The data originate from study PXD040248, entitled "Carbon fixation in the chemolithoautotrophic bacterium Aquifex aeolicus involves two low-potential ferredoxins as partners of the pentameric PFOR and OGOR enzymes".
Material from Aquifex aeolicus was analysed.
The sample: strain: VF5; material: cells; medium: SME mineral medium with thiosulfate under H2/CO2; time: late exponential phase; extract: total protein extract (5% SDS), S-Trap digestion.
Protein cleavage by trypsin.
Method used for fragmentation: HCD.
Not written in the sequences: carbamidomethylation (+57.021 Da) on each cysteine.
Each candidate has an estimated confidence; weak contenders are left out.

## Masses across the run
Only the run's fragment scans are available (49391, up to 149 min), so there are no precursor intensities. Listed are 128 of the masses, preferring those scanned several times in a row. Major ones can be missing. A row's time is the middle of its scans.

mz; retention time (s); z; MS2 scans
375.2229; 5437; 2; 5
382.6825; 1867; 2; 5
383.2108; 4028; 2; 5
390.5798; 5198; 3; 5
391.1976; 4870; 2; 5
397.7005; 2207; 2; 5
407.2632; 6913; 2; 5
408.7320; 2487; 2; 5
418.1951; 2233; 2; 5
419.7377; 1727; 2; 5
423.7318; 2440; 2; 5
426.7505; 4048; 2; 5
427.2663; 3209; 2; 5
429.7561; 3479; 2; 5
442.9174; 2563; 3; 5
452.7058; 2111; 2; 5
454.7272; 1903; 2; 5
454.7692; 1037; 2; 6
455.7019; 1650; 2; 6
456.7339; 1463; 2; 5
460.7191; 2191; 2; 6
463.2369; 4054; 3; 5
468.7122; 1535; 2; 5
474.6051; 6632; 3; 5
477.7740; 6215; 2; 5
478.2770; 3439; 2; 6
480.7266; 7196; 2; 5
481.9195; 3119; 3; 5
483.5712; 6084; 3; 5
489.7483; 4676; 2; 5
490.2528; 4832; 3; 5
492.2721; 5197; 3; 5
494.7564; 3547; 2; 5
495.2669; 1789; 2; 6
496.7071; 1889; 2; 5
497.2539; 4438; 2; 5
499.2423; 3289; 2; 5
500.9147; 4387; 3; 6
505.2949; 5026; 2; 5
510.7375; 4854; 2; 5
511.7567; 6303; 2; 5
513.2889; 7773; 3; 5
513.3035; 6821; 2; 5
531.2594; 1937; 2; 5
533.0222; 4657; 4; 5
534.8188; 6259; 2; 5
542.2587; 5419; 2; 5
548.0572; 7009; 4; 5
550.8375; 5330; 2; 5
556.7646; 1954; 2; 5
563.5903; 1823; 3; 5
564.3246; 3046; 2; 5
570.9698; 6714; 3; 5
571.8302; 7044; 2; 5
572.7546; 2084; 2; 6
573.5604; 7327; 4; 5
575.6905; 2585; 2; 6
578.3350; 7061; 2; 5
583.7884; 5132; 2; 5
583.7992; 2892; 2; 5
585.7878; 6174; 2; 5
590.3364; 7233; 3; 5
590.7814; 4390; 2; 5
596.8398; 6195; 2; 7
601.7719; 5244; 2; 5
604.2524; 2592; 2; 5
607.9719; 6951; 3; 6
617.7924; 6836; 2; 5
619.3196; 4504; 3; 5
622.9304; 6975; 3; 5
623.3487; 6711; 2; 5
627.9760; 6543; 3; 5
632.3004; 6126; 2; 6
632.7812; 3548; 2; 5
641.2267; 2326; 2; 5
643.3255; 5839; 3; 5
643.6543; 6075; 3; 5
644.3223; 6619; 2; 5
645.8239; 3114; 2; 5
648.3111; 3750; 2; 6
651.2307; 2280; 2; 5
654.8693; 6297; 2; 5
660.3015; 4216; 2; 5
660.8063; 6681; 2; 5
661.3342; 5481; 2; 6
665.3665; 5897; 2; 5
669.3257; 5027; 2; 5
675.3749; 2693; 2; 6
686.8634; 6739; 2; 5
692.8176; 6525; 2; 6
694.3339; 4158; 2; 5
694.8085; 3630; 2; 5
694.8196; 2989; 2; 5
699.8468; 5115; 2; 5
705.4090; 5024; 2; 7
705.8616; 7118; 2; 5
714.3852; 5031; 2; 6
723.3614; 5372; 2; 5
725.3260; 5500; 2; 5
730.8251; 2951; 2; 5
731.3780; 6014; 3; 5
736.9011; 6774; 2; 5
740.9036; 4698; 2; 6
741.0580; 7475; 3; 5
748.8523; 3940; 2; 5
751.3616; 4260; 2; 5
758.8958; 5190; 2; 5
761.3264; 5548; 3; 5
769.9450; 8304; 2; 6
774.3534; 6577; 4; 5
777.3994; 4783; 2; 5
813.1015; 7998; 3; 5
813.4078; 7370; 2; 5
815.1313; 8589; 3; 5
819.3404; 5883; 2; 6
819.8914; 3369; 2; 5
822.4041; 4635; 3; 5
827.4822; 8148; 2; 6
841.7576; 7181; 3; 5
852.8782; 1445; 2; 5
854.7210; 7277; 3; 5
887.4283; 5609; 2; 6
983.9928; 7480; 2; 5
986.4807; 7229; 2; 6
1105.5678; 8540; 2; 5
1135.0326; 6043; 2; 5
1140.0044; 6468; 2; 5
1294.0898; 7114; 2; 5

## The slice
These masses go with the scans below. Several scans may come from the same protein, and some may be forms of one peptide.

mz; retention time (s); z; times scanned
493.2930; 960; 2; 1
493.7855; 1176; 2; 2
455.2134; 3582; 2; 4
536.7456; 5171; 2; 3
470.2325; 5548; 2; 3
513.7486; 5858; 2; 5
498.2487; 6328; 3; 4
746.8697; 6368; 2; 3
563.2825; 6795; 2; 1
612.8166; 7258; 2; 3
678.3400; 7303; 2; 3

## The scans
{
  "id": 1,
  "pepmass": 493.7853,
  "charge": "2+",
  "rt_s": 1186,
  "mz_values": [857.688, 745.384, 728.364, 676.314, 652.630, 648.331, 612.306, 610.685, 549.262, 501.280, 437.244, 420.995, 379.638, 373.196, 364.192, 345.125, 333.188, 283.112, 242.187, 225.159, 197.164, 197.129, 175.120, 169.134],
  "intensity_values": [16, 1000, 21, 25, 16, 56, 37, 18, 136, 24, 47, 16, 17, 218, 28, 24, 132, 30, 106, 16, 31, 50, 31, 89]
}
Fragment matches: 175.120 [y1]; 333.188 [y3]; 549.262 [y5]; 648.331 [y6]; 745.384 [y7]; 373.196 [y7++]; 437.244 [y8++]; 242.187 [b2]; 728.364 [y7-NH3]; 364.192 [y7-H2O++]; 225.159 [b2-NH3]; 169.134 [PV-CO internal]; 197.129 [PV internal]
Matches:
1) LKPVTN(deam)GTR (98%)
Protein: Large ribosomal subunit protein uL2 (rplB, O66434)

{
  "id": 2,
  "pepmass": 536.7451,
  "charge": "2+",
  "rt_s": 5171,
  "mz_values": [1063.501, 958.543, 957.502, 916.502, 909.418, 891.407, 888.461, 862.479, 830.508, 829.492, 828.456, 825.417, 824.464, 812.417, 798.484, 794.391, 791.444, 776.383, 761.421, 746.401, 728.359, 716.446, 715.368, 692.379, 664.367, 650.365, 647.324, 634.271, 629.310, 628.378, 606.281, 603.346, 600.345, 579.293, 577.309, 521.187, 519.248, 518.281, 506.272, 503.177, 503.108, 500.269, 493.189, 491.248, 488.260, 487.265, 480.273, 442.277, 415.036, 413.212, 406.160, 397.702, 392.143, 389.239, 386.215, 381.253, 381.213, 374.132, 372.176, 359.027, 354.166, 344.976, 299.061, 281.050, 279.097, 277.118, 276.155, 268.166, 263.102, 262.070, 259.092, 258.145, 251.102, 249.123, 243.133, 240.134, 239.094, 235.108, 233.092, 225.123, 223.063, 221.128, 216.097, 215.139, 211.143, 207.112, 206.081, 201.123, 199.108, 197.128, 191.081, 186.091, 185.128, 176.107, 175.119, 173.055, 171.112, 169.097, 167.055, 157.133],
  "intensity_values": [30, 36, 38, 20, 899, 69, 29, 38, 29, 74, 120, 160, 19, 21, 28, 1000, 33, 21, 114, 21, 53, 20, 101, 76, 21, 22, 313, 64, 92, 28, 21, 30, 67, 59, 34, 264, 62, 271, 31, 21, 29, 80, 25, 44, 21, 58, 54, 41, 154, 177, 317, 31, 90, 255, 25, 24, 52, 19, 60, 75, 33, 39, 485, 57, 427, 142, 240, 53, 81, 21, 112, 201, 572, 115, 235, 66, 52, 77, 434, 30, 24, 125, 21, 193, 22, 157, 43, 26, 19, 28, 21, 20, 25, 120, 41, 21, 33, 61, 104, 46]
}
Fragment matches: 276.155 [y2]; 389.239 [y3]; 518.281 [y4]; 647.324 [y5]; 794.391 [y6]; 397.702 [y6++]; 909.418 [y7]; 279.097 [b2]; 258.145 [y2-H2O]; 500.269 [y4-H2O]; 629.310 [y5-H2O]; 776.383 [y6-H2O]; 891.407 [y7-H2O]; 251.102 [a2]; 215.139 [EI-CO internal]; 225.123 [EI-H2O internal]; 235.108 [DF-CO internal]; 243.133 [EI internal]; 249.123 [FE-CO internal]; 259.092 [EE internal]; 263.102 [DF internal]; 277.118 [FE internal]; 354.166 [EEI-H2O internal]; 372.176 [EEI internal]; 374.132 [DFE-H2O internal]; 392.143 [DFE internal]; 406.160 [FEE internal]; 519.248 [FEEI internal]; 521.187 [DFEE internal]
Matches:
1) YDFEEIEK (99%)
Protein: Large ribosomal subunit protein uL2 (rplB, O66434)

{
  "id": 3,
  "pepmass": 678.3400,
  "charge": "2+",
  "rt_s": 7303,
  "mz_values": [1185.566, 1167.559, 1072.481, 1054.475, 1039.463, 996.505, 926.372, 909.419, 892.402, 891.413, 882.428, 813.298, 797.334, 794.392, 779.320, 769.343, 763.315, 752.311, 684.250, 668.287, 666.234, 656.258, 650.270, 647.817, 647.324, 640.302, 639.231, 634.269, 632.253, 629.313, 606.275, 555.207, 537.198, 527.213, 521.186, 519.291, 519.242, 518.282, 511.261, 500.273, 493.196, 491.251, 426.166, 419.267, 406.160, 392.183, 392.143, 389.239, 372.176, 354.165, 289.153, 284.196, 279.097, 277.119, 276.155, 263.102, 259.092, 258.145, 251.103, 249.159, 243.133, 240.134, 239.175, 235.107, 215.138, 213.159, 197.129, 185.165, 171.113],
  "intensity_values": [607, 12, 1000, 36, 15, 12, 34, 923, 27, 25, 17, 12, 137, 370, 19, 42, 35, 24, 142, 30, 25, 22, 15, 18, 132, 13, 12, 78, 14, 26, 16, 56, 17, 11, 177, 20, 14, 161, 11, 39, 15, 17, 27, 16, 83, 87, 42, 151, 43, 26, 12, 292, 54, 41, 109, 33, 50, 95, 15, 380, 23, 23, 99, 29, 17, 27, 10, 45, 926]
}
Against scan 2, the neutral mass is about 283.19 Da heavier. The peaks in common include scan 2's y2, y3, y4, y5, y6 and y7.
Fragment matches: 276.155 [y2]; 389.239 [y3]; 518.282 [y4]; 647.324 [y5]; 794.392 [y6]; 909.419 [y7]; 1072.481 [y8]; 1185.566 [y9]; 171.113 [b2]; 284.196 [b3]; 258.145 [y2-H2O]; 500.273 [y4-H2O]; 629.313 [y5-H2O]; 891.413 [y7-H2O]; 1054.475 [y8-H2O]; 1167.559 [y9-H2O]; 185.165 [VL-CO internal]; 213.159 [VL internal]; 215.138 [EI-CO internal]; 235.107 [DF-CO internal]; 243.133 [EI internal]; 251.103 [YD-CO internal]; 259.092 [EE internal]; 263.102 [DF internal]; 277.119 [FE internal]; 279.097 [YD internal]; 354.165 [EEI-H2O internal]; 372.176 [EEI internal]; 392.143 [DFE internal]; 392.183 [LYD internal]; 406.160 [FEE internal]; 426.166 [YDF internal]; 491.251 [VLYD internal]; 519.242 [FEEI internal]; 521.186 [DFEE internal]; 555.207 [YDFE internal]
Matches:
1) AVLYDFEEIEK (99%)
Protein: Large ribosomal subunit protein uL2 (rplB, O66434)

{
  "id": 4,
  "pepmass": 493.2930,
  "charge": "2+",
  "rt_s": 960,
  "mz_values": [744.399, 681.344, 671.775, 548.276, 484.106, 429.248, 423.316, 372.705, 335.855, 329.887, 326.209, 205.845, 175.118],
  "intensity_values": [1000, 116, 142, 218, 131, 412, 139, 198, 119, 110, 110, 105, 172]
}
Compared with scan 1, the neutral mass is about 0.98 Da lighter. The peaks in common include that scan's y1. Shifted by that mass, divided by the ion's charge: that scan's y5 to 548.276, y7 to 744.399, y7++ to 372.705.
Fragment matches: 175.118 [y1]; 548.276 [y5]; 744.399 [y7]; 372.705 [y7++]
Matches:
1) LKPVTNGTR (90%)
Protein: Large ribosomal subunit protein uL2 (rplB, O66434)

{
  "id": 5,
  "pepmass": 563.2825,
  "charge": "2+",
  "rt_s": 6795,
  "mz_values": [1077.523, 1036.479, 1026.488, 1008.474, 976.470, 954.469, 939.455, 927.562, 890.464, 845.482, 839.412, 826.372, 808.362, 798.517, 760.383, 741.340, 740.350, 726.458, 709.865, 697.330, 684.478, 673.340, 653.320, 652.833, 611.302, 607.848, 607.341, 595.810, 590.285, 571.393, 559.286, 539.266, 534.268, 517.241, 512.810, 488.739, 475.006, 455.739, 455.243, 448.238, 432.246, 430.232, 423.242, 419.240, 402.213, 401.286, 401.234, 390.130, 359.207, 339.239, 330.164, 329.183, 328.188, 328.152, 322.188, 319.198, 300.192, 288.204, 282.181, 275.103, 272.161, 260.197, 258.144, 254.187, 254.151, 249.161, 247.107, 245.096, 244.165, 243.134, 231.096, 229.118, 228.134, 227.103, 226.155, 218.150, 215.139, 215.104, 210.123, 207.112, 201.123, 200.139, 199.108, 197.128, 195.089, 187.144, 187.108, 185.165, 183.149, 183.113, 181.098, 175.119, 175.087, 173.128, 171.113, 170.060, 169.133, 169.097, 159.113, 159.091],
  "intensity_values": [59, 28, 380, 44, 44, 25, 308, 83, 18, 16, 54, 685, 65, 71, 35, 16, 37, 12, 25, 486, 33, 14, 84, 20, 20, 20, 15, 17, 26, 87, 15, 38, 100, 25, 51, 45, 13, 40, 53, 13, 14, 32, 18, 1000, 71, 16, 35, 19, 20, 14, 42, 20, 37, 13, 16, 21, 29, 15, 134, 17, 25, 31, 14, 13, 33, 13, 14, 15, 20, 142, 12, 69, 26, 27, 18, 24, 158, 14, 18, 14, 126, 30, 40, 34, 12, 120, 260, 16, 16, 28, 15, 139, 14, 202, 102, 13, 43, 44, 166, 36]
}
Fragment matches: 175.119 [y1]; 322.188 [y2]; 419.240 [y3]; 534.268 [y4]; 697.330 [y5]; 826.372 [y6]; 939.455 [y7]; 1026.488 [y8]; 187.108 [b2]; 300.192 [b3]; 402.213 [y3-NH3]; 517.241 [y4-NH3]; 808.362 [y6-H2O]; 1008.474 [y8-H2O]; 169.097 [b2-H2O]; 282.181 [b3-H2O]; 159.113 [a2]; 173.128 [SI-CO internal]; 183.113 [SI-H2O internal]; 201.123 [SI internal]; 215.139 [IE-CO internal]; 243.134 [IE internal]; 330.164 [SIE internal]
Matches:
1) VSIEYDPFR (99%)
Protein: Large ribosomal subunit protein uL2 (rplB, O66434)

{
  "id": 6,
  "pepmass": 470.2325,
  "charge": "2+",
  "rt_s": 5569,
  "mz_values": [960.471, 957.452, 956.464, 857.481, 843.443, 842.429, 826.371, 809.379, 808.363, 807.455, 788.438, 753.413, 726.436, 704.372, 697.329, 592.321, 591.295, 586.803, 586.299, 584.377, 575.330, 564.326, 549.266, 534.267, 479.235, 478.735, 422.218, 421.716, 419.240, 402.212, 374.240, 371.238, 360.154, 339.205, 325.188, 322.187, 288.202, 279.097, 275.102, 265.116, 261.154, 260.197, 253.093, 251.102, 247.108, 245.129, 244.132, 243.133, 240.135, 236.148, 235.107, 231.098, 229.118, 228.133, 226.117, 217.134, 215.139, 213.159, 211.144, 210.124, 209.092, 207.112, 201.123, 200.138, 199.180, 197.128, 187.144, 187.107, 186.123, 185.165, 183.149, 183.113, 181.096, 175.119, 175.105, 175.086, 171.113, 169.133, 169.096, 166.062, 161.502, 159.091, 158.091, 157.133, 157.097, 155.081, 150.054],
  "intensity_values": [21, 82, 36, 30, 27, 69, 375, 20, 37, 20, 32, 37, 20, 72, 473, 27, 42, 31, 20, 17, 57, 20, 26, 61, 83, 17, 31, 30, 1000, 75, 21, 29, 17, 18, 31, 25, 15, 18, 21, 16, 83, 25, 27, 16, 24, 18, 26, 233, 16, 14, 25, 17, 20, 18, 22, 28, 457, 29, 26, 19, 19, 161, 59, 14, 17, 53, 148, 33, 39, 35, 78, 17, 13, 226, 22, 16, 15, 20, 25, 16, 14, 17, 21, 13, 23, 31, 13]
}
Relative to scan 5, the neutral mass is about 186.10 Da lighter. Recurring here: that scan's y1, y2, y3, y4, y5 and y6.
Fragment matches: 175.119 [y1]; 322.187 [y2]; 419.240 [y3]; 534.267 [y4]; 697.329 [y5]; 826.371 [y6]; 243.133 [b2]; 158.091 [y1-NH3]; 402.212 [y3-NH3]; 808.363 [y6-H2O]; 215.139 [a2]; 217.134 [PF-CO internal]; 245.129 [PF internal]; 251.102 [YD-CO internal]; 279.097 [YD internal]; 360.154 [DPF internal]
Matches:
1) IEYDPFR (99%)
Protein: Large ribosomal subunit protein uL2 (rplB, O66434)

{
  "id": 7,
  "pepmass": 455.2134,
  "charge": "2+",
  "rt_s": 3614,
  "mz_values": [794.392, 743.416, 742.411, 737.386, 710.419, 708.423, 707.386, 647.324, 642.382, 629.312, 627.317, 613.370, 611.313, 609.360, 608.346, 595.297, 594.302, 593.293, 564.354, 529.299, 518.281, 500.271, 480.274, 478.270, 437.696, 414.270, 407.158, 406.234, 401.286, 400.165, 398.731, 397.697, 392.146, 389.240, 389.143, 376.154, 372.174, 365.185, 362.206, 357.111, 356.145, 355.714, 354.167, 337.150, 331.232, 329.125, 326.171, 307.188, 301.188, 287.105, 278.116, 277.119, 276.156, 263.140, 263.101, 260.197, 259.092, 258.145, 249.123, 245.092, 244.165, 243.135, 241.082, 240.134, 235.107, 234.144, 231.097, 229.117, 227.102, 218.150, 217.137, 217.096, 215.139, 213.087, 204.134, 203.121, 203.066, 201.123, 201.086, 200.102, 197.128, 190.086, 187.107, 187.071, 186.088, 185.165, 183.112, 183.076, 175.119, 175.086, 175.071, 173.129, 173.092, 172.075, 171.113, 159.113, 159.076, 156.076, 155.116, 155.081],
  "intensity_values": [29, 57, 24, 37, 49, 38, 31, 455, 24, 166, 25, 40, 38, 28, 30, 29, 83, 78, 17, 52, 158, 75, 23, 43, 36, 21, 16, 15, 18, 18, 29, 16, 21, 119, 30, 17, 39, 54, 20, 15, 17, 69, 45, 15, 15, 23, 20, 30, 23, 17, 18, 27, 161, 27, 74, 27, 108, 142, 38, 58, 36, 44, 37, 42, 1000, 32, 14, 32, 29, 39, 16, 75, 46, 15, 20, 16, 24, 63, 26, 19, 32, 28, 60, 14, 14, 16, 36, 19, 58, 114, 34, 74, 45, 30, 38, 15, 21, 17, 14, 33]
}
Against scan 2, this peptide measures about 163.06 Da lighter. Shared peaks include that scan's y2, y3, y4, y5, y6 and y6++.
Fragment matches: 276.156 [y2]; 389.240 [y3]; 518.281 [y4]; 647.324 [y5]; 794.392 [y6]; 397.697 [y6++]; 263.101 [b2]; 392.146 [b3]; 258.145 [y2-H2O]; 500.271 [y4-H2O]; 629.312 [y5-H2O]; 245.092 [b2-H2O]; 235.107 [a2]; 215.139 [EI-CO internal]; 231.097 [EE-CO internal]; 241.082 [EE-H2O internal]; 243.135 [EI internal]; 249.123 [FE-CO internal]; 259.092 [EE internal]; 277.119 [FE internal]; 354.167 [EEI-H2O internal]; 372.174 [EEI internal]
Matches:
1) DFEEIEK (98%)
Protein: Large ribosomal subunit protein uL2 (rplB, O66434)

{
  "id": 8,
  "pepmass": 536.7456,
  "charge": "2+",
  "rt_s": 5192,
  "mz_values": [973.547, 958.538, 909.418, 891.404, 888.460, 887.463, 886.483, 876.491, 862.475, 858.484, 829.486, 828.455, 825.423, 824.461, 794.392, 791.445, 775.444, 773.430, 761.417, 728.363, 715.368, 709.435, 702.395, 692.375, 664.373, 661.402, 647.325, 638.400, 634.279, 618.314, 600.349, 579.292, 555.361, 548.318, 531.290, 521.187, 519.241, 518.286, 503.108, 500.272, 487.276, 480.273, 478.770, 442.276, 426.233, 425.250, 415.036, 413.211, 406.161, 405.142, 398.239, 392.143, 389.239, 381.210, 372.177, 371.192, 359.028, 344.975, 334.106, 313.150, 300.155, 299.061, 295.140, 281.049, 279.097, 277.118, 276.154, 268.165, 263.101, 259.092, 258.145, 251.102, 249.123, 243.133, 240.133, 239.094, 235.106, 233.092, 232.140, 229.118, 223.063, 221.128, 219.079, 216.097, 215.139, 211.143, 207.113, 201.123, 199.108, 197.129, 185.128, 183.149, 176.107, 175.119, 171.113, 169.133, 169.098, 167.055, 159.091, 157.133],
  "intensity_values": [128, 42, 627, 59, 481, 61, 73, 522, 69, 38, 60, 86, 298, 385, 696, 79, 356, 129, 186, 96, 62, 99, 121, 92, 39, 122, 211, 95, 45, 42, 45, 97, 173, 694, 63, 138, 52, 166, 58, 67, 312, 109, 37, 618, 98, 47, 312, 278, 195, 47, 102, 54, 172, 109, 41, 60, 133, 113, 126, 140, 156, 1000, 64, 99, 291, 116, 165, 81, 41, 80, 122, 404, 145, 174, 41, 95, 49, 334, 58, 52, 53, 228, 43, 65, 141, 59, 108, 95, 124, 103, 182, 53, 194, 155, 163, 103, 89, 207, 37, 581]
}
The same precursor as scan 2 and at about the same time. Shared peaks include scan 2's b2, y2, y3, y4, y5, y6 and y7.
Fragment matches: 276.154 [y2]; 389.239 [y3]; 518.286 [y4]; 647.325 [y5]; 794.392 [y6]; 909.418 [y7]; 279.097 [b2]; 258.145 [y2-H2O]; 500.272 [y4-H2O]; 891.404 [y7-H2O]; 251.102 [a2]
Matches:
1) YDFEEIEK (99%)
Protein: Large ribosomal subunit protein uL2 (rplB, O66434)

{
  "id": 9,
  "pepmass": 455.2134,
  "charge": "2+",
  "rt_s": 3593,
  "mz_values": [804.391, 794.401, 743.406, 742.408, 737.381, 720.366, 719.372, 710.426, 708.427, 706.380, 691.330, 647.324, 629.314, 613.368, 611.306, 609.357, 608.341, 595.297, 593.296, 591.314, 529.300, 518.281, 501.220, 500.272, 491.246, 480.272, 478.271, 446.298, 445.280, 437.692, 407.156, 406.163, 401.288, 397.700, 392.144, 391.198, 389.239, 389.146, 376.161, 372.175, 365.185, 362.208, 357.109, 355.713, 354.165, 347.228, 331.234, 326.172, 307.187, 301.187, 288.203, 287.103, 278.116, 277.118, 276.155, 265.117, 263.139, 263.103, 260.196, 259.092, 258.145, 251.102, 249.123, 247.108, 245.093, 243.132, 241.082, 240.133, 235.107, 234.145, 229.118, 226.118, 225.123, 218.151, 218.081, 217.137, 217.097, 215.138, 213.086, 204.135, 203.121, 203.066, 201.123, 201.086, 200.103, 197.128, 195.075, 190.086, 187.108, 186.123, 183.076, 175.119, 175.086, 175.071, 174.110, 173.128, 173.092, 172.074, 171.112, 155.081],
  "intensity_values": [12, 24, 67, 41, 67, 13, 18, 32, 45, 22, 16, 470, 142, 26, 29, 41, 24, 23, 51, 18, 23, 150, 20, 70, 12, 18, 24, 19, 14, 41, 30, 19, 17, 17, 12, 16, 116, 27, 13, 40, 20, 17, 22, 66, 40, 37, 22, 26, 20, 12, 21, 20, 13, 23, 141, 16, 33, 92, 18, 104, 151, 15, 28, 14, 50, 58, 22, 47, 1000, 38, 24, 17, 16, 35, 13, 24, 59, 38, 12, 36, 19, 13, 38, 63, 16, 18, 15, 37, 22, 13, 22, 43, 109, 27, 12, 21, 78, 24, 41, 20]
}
The same precursor as scan 7 and at about the same time. The peaks in common include that scan's b2, b3, y2, y3, y4, y5 and y6++.
Fragment matches: 276.155 [y2]; 389.239 [y3]; 518.281 [y4]; 647.324 [y5]; 397.700 [y6++]; 263.103 [b2]; 392.144 [b3]; 258.145 [y2-H2O]; 500.272 [y4-H2O]; 629.314 [y5-H2O]; 245.093 [b2-H2O]; 235.107 [a2]; 215.138 [EI-CO internal]; 225.123 [EI-H2O internal]; 241.082 [EE-H2O internal]; 243.132 [EI internal]; 249.123 [FE-CO internal]; 259.092 [EE internal]; 277.118 [FE internal]; 354.165 [EEI-H2O internal]; 372.175 [EEI internal]; 406.163 [FEE internal]; 501.220 [EEIE internal]
Matches:
1) DFEEIEK (98%)
Protein: Large ribosomal subunit protein uL2 (rplB, O66434)

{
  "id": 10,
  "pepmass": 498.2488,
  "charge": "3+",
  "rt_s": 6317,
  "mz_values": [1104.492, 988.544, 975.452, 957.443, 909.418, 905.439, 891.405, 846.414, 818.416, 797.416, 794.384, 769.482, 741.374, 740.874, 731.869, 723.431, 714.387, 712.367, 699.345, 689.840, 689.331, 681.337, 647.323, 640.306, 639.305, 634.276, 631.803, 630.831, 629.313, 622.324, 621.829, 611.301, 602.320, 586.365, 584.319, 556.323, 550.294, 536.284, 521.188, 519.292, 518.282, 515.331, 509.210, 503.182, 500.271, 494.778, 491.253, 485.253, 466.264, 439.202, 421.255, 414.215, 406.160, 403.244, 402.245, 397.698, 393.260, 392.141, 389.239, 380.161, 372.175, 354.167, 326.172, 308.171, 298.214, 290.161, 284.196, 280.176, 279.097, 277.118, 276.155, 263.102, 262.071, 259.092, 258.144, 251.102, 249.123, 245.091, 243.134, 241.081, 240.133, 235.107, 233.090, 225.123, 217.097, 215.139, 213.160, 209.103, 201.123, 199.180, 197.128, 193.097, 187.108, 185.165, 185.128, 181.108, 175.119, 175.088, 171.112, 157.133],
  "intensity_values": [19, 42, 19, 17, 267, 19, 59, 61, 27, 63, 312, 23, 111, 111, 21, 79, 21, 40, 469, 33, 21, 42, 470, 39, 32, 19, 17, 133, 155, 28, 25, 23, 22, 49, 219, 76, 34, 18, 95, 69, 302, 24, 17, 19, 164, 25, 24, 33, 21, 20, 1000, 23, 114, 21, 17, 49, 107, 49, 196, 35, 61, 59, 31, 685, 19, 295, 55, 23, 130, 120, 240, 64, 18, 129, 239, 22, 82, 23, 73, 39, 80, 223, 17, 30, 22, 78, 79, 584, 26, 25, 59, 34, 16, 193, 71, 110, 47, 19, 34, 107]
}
Compared with scan 3, this peptide measures about 137.06 Da heavier. Shared peaks include scan 3's y2, y3, y4, y5, y6 and y7. Moved by the same mass: scan 3's b2 to 308.171 (b3 here), b3 to 421.255 (b4 here).
Fragment matches: 276.155 [y2]; 389.239 [y3]; 518.282 [y4]; 647.323 [y5]; 794.384 [y6]; 397.698 [y6++]; 909.418 [y7]; 209.103 [b2]; 308.171 [b3]; 421.255 [b4]; 584.319 [b5]; 699.345 [b6]; 846.414 [b7]; 975.452 [b8]; 1104.492 [b9]; 258.144 [y2-H2O]; 500.271 [y4-H2O]; 629.313 [y5-H2O]; 891.405 [y7-H2O]; 290.161 [b3-H2O]; 403.244 [b4-H2O]; 681.337 [b6-H2O]; 957.443 [b8-H2O]; 181.108 [a2]; 280.176 [a3]; 393.260 [a4]; 556.323 [a5]; 818.416 [a7]; 171.112 [AV internal]; 185.165 [VL-CO internal]; 213.160 [VL internal]; 215.139 [EI-CO internal]; 225.123 [EI-H2O internal]; 235.107 [DF-CO internal]; 241.081 [EE-H2O internal]; 243.134 [EI internal]; 249.123 [FE-CO internal]; 251.102 [YD-CO internal]; 259.092 [EE internal]; 263.102 [DF internal]; 277.118 [FE internal]; 279.097 [YD internal]; 284.196 [AVL internal]; 354.167 [EEI-H2O internal]; 372.175 [EEI internal]; 392.141 [DFE internal]; 406.160 [FEE internal]; 491.253 [VLYD internal]; 521.188 [DFEE internal]
Matches:
1) HAVLYDFEEIEK (99%)
Protein: Large ribosomal subunit protein uL2 (rplB, O66434)

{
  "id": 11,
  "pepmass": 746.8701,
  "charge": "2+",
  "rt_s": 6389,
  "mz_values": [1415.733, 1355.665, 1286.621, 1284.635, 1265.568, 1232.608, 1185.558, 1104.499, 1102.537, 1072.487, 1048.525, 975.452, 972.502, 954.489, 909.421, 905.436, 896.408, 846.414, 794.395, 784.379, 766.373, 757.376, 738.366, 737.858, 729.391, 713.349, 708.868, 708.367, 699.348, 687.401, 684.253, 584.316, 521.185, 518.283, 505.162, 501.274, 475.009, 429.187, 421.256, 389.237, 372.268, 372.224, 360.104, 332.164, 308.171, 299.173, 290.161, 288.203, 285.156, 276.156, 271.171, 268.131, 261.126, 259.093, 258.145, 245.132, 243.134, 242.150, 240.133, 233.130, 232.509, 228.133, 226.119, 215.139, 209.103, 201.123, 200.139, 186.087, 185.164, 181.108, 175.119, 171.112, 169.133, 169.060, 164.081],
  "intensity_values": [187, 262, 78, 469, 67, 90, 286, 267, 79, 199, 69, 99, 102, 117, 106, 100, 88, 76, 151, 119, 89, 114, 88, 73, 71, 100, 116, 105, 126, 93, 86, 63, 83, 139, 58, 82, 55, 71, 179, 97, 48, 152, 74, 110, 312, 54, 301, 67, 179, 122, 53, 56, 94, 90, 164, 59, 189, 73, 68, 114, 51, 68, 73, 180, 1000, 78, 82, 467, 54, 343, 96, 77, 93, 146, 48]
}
Same neutral mass as scan 10, in a different charge state. The peaks in common include that scan's b7, b8, b9, y2, y3, y4, y6 and y7.
Fragment matches: 276.156 [y2]; 389.237 [y3]; 518.283 [y4]; 794.395 [y6]; 909.421 [y7]; 1072.487 [y8]; 1185.558 [y9]; 1284.635 [y10]; 1355.665 [y11]; 209.103 [b2]; 308.171 [b3]; 421.256 [b4]; 584.316 [b5]; 699.348 [b6]; 846.414 [b7]; 975.452 [b8]; 1104.499 [b9]; 258.145 [y2-H2O]; 290.161 [b3-H2O]; 181.108 [a2]; 737.858 [precursor-H2O++]; 738.366 [precursor-NH3++]; 171.112 [AV internal]; 215.139 [EI-CO internal]; 243.134 [EI internal]; 259.093 [EE internal]; 521.185 [DFEE internal]
Matches:
1) HAVLYDFEEIEK (99%)
Protein: Large ribosomal subunit protein uL2 (rplB, O66434)

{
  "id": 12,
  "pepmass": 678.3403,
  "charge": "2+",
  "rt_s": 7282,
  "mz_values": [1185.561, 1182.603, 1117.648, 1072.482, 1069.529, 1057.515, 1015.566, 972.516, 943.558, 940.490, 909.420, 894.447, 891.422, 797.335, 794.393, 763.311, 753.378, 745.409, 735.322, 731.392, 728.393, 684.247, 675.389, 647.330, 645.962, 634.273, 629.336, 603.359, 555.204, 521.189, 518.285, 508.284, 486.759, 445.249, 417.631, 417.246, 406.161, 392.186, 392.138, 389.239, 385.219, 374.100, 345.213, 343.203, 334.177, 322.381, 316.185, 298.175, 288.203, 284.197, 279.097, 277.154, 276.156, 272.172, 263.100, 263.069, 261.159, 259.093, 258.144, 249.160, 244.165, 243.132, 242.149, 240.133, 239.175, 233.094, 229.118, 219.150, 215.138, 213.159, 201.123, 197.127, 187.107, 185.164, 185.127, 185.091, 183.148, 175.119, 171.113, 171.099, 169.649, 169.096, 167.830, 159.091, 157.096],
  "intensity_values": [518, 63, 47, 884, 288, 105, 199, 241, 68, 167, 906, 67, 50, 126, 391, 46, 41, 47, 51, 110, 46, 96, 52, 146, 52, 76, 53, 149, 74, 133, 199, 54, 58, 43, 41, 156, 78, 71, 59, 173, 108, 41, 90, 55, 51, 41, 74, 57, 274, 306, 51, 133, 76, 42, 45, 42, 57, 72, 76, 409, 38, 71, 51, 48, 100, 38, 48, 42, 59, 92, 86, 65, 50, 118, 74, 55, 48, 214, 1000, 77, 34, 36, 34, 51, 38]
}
Same precursor as scan 3 and at about the same time. Shared peaks include that scan's y2, y3, y4, y5, y6, y7, y8 and y9.
Fragment matches: 276.156 [y2]; 389.239 [y3]; 518.285 [y4]; 647.330 [y5]; 794.393 [y6]; 909.420 [y7]; 1072.482 [y8]; 1185.561 [y9]; 171.113 [b2]; 284.197 [b3]; 258.144 [y2-H2O]; 185.164 [VL-CO internal]; 213.159 [VL internal]; 215.138 [EI-CO internal]; 243.132 [EI internal]; 249.160 [LY-CO internal]; 259.093 [EE internal]; 263.100 [DF internal]; 277.154 [LY internal]; 279.097 [YD internal]; 406.161 [FEE internal]; 521.189 [DFEE internal]; 555.204 [YDFE internal]
Matches:
1) AVLYDFEEIEK (99%)
Protein: Large ribosomal subunit protein uL2 (rplB, O66434)

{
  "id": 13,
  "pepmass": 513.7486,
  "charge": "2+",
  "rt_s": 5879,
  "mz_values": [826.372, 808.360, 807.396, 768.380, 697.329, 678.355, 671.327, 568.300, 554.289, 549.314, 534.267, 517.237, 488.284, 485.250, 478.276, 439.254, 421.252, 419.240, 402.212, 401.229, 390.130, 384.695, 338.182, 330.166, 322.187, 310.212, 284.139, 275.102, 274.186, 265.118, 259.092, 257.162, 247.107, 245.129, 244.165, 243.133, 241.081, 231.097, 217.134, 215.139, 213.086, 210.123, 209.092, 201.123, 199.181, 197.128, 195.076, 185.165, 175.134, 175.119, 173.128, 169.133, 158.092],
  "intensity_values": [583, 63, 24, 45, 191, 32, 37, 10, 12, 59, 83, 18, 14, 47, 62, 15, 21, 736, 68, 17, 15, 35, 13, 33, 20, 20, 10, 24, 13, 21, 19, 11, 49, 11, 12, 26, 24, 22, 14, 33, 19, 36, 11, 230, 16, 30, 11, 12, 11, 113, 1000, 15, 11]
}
Against scan 6, the neutral mass is about 87.03 Da heavier. Recurring here: scan 6's y1, y2, y3, y4, y5 and y6. Shifted by that mass: that scan's b2 to 330.166 (b3 here).
Fragment matches: 175.119 [y1]; 322.187 [y2]; 419.240 [y3]; 534.267 [y4]; 697.329 [y5]; 826.372 [y6]; 201.123 [b2]; 330.166 [b3]; 158.092 [y1-NH3]; 401.229 [y3-H2O]; 402.212 [y3-NH3]; 517.237 [y4-NH3]; 808.360 [y6-H2O]; 173.128 [a2]; 213.086 [DP internal]; 215.139 [IE-CO internal]; 217.134 [PF-CO internal]; 243.133 [IE internal]; 245.129 [PF internal]
Matches:
1) SIEYDPFR (99%)
Protein: Large ribosomal subunit protein uL2 (rplB, O66434)

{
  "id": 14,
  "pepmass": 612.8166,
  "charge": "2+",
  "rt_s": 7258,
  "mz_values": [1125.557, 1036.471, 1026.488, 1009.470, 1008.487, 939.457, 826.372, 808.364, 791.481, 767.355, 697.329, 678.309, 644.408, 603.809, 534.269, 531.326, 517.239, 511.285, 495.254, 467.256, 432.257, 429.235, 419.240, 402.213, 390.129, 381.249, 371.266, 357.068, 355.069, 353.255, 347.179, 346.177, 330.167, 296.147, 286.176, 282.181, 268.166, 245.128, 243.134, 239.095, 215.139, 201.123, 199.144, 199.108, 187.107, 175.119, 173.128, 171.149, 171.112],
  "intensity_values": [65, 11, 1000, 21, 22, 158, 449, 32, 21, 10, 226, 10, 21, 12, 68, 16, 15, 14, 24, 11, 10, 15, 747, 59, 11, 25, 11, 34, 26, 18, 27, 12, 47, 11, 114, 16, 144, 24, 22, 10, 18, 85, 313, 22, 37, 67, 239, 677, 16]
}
Against scan 5, the neutral mass is about 99.07 Da heavier. Shared peaks include scan 5's y1, y3, y4, y5, y6, y7 and y8. Shifted by that mass: that scan's b2 to 286.176 (b3 here).
Fragment matches: 175.119 [y1]; 419.240 [y3]; 534.269 [y4]; 697.329 [y5]; 826.372 [y6]; 939.457 [y7]; 1026.488 [y8]; 1125.557 [y9]; 199.144 [b2]; 286.176 [b3]; 402.213 [y3-NH3]; 517.239 [y4-NH3]; 808.364 [y6-H2O]; 1008.487 [y8-H2O]; 1009.470 [y8-NH3]; 268.166 [b3-H2O]; 381.249 [b4-H2O]; 171.149 [a2]; 603.809 [precursor-H2O++]; 173.128 [SI-CO internal]; 187.107 [VS internal]; 201.123 [SI internal]; 215.139 [IE-CO internal]; 243.134 [IE internal]; 245.128 [PF internal]; 330.167 [SIE internal]; 429.235 [VSIE internal]
Matches:
1) VVSIEYDPFR (99%)
Protein: Large ribosomal subunit protein uL2 (rplB, O66434)

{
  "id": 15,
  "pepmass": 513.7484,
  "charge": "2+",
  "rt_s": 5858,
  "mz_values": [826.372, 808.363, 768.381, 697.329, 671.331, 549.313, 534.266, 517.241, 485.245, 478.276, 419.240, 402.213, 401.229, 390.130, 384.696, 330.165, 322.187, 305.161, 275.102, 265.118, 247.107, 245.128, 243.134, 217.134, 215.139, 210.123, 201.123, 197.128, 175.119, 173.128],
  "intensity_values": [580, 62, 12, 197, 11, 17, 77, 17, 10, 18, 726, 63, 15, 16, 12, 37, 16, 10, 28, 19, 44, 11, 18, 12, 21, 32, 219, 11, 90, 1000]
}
Same precursor as scan 13 and at about the same time. Recurring here: scan 13's b2, b3, y1, y2, y3, y4, y5 and y6.
Fragment matches: 175.119 [y1]; 322.187 [y2]; 419.240 [y3]; 534.266 [y4]; 697.329 [y5]; 826.372 [y6]; 201.123 [b2]; 330.165 [b3]; 305.161 [y2-NH3]; 401.229 [y3-H2O]; 402.213 [y3-NH3]; 517.241 [y4-NH3]; 808.363 [y6-H2O]; 173.128 [a2]; 215.139 [IE-CO internal]; 217.134 [PF-CO internal]; 243.134 [IE internal]; 245.128 [PF internal]
Matches:
1) SIEYDPFR (99%)
Protein: Large ribosomal subunit protein uL2 (rplB, O66434)

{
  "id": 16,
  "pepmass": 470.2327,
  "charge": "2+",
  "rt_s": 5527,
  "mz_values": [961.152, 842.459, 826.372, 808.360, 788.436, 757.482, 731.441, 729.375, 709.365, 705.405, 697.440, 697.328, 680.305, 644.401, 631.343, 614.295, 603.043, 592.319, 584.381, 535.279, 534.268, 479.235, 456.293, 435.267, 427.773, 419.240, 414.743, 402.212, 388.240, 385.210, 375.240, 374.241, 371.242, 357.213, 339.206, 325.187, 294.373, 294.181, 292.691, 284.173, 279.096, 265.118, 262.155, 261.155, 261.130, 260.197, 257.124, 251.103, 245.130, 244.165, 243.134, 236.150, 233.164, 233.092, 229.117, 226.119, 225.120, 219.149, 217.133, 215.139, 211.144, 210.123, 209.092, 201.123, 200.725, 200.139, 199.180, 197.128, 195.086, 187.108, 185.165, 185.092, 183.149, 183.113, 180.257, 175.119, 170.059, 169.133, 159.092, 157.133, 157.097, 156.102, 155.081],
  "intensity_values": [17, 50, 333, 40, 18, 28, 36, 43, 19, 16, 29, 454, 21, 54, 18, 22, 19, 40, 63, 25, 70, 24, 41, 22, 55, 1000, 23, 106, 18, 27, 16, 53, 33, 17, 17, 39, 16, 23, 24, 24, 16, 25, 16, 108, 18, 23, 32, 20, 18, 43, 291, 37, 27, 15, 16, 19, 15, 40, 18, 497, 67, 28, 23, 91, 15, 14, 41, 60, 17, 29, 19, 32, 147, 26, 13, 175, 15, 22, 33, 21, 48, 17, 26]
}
The same precursor as scan 6. Recurring here: that scan's b2, y1, y3, y4, y5 and y6.
Fragment matches: 175.119 [y1]; 419.240 [y3]; 534.268 [y4]; 697.328 [y5]; 826.372 [y6]; 243.134 [b2]; 402.212 [y3-NH3]; 680.305 [y5-NH3]; 808.360 [y6-H2O]; 215.139 [a2]; 217.133 [PF-CO internal]; 245.130 [PF internal]; 251.103 [YD-CO internal]; 279.096 [YD internal]
Matches:
1) IEYDPFR (99%)
Protein: Large ribosomal subunit protein uL2 (rplB, O66434)

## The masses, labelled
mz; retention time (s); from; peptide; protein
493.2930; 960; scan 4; LKPVTNGTR; rplB
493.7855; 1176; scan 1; LKPVTN(deam)GTR; rplB
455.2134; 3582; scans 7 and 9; DFEEIEK; rplB
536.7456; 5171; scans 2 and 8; YDFEEIEK; rplB
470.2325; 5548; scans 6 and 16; IEYDPFR; rplB
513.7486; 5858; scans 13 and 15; SIEYDPFR; rplB
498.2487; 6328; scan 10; HAVLYDFEEIEK; rplB
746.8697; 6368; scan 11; HAVLYDFEEIEK; rplB
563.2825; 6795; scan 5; VSIEYDPFR; rplB
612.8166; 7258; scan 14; VVSIEYDPFR; rplB
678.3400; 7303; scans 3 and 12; AVLYDFEEIEK; rplB

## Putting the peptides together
- Scans 1, 2, 3, 4, 5, 6, 7, 8, 9, 10, 11, 12, 13, 14, 15 and 16: 9 peptides of Large ribosomal subunit protein uL2 (rplB, O66434). These scans cover residues 6-26 and 94-103 of its 304 residues.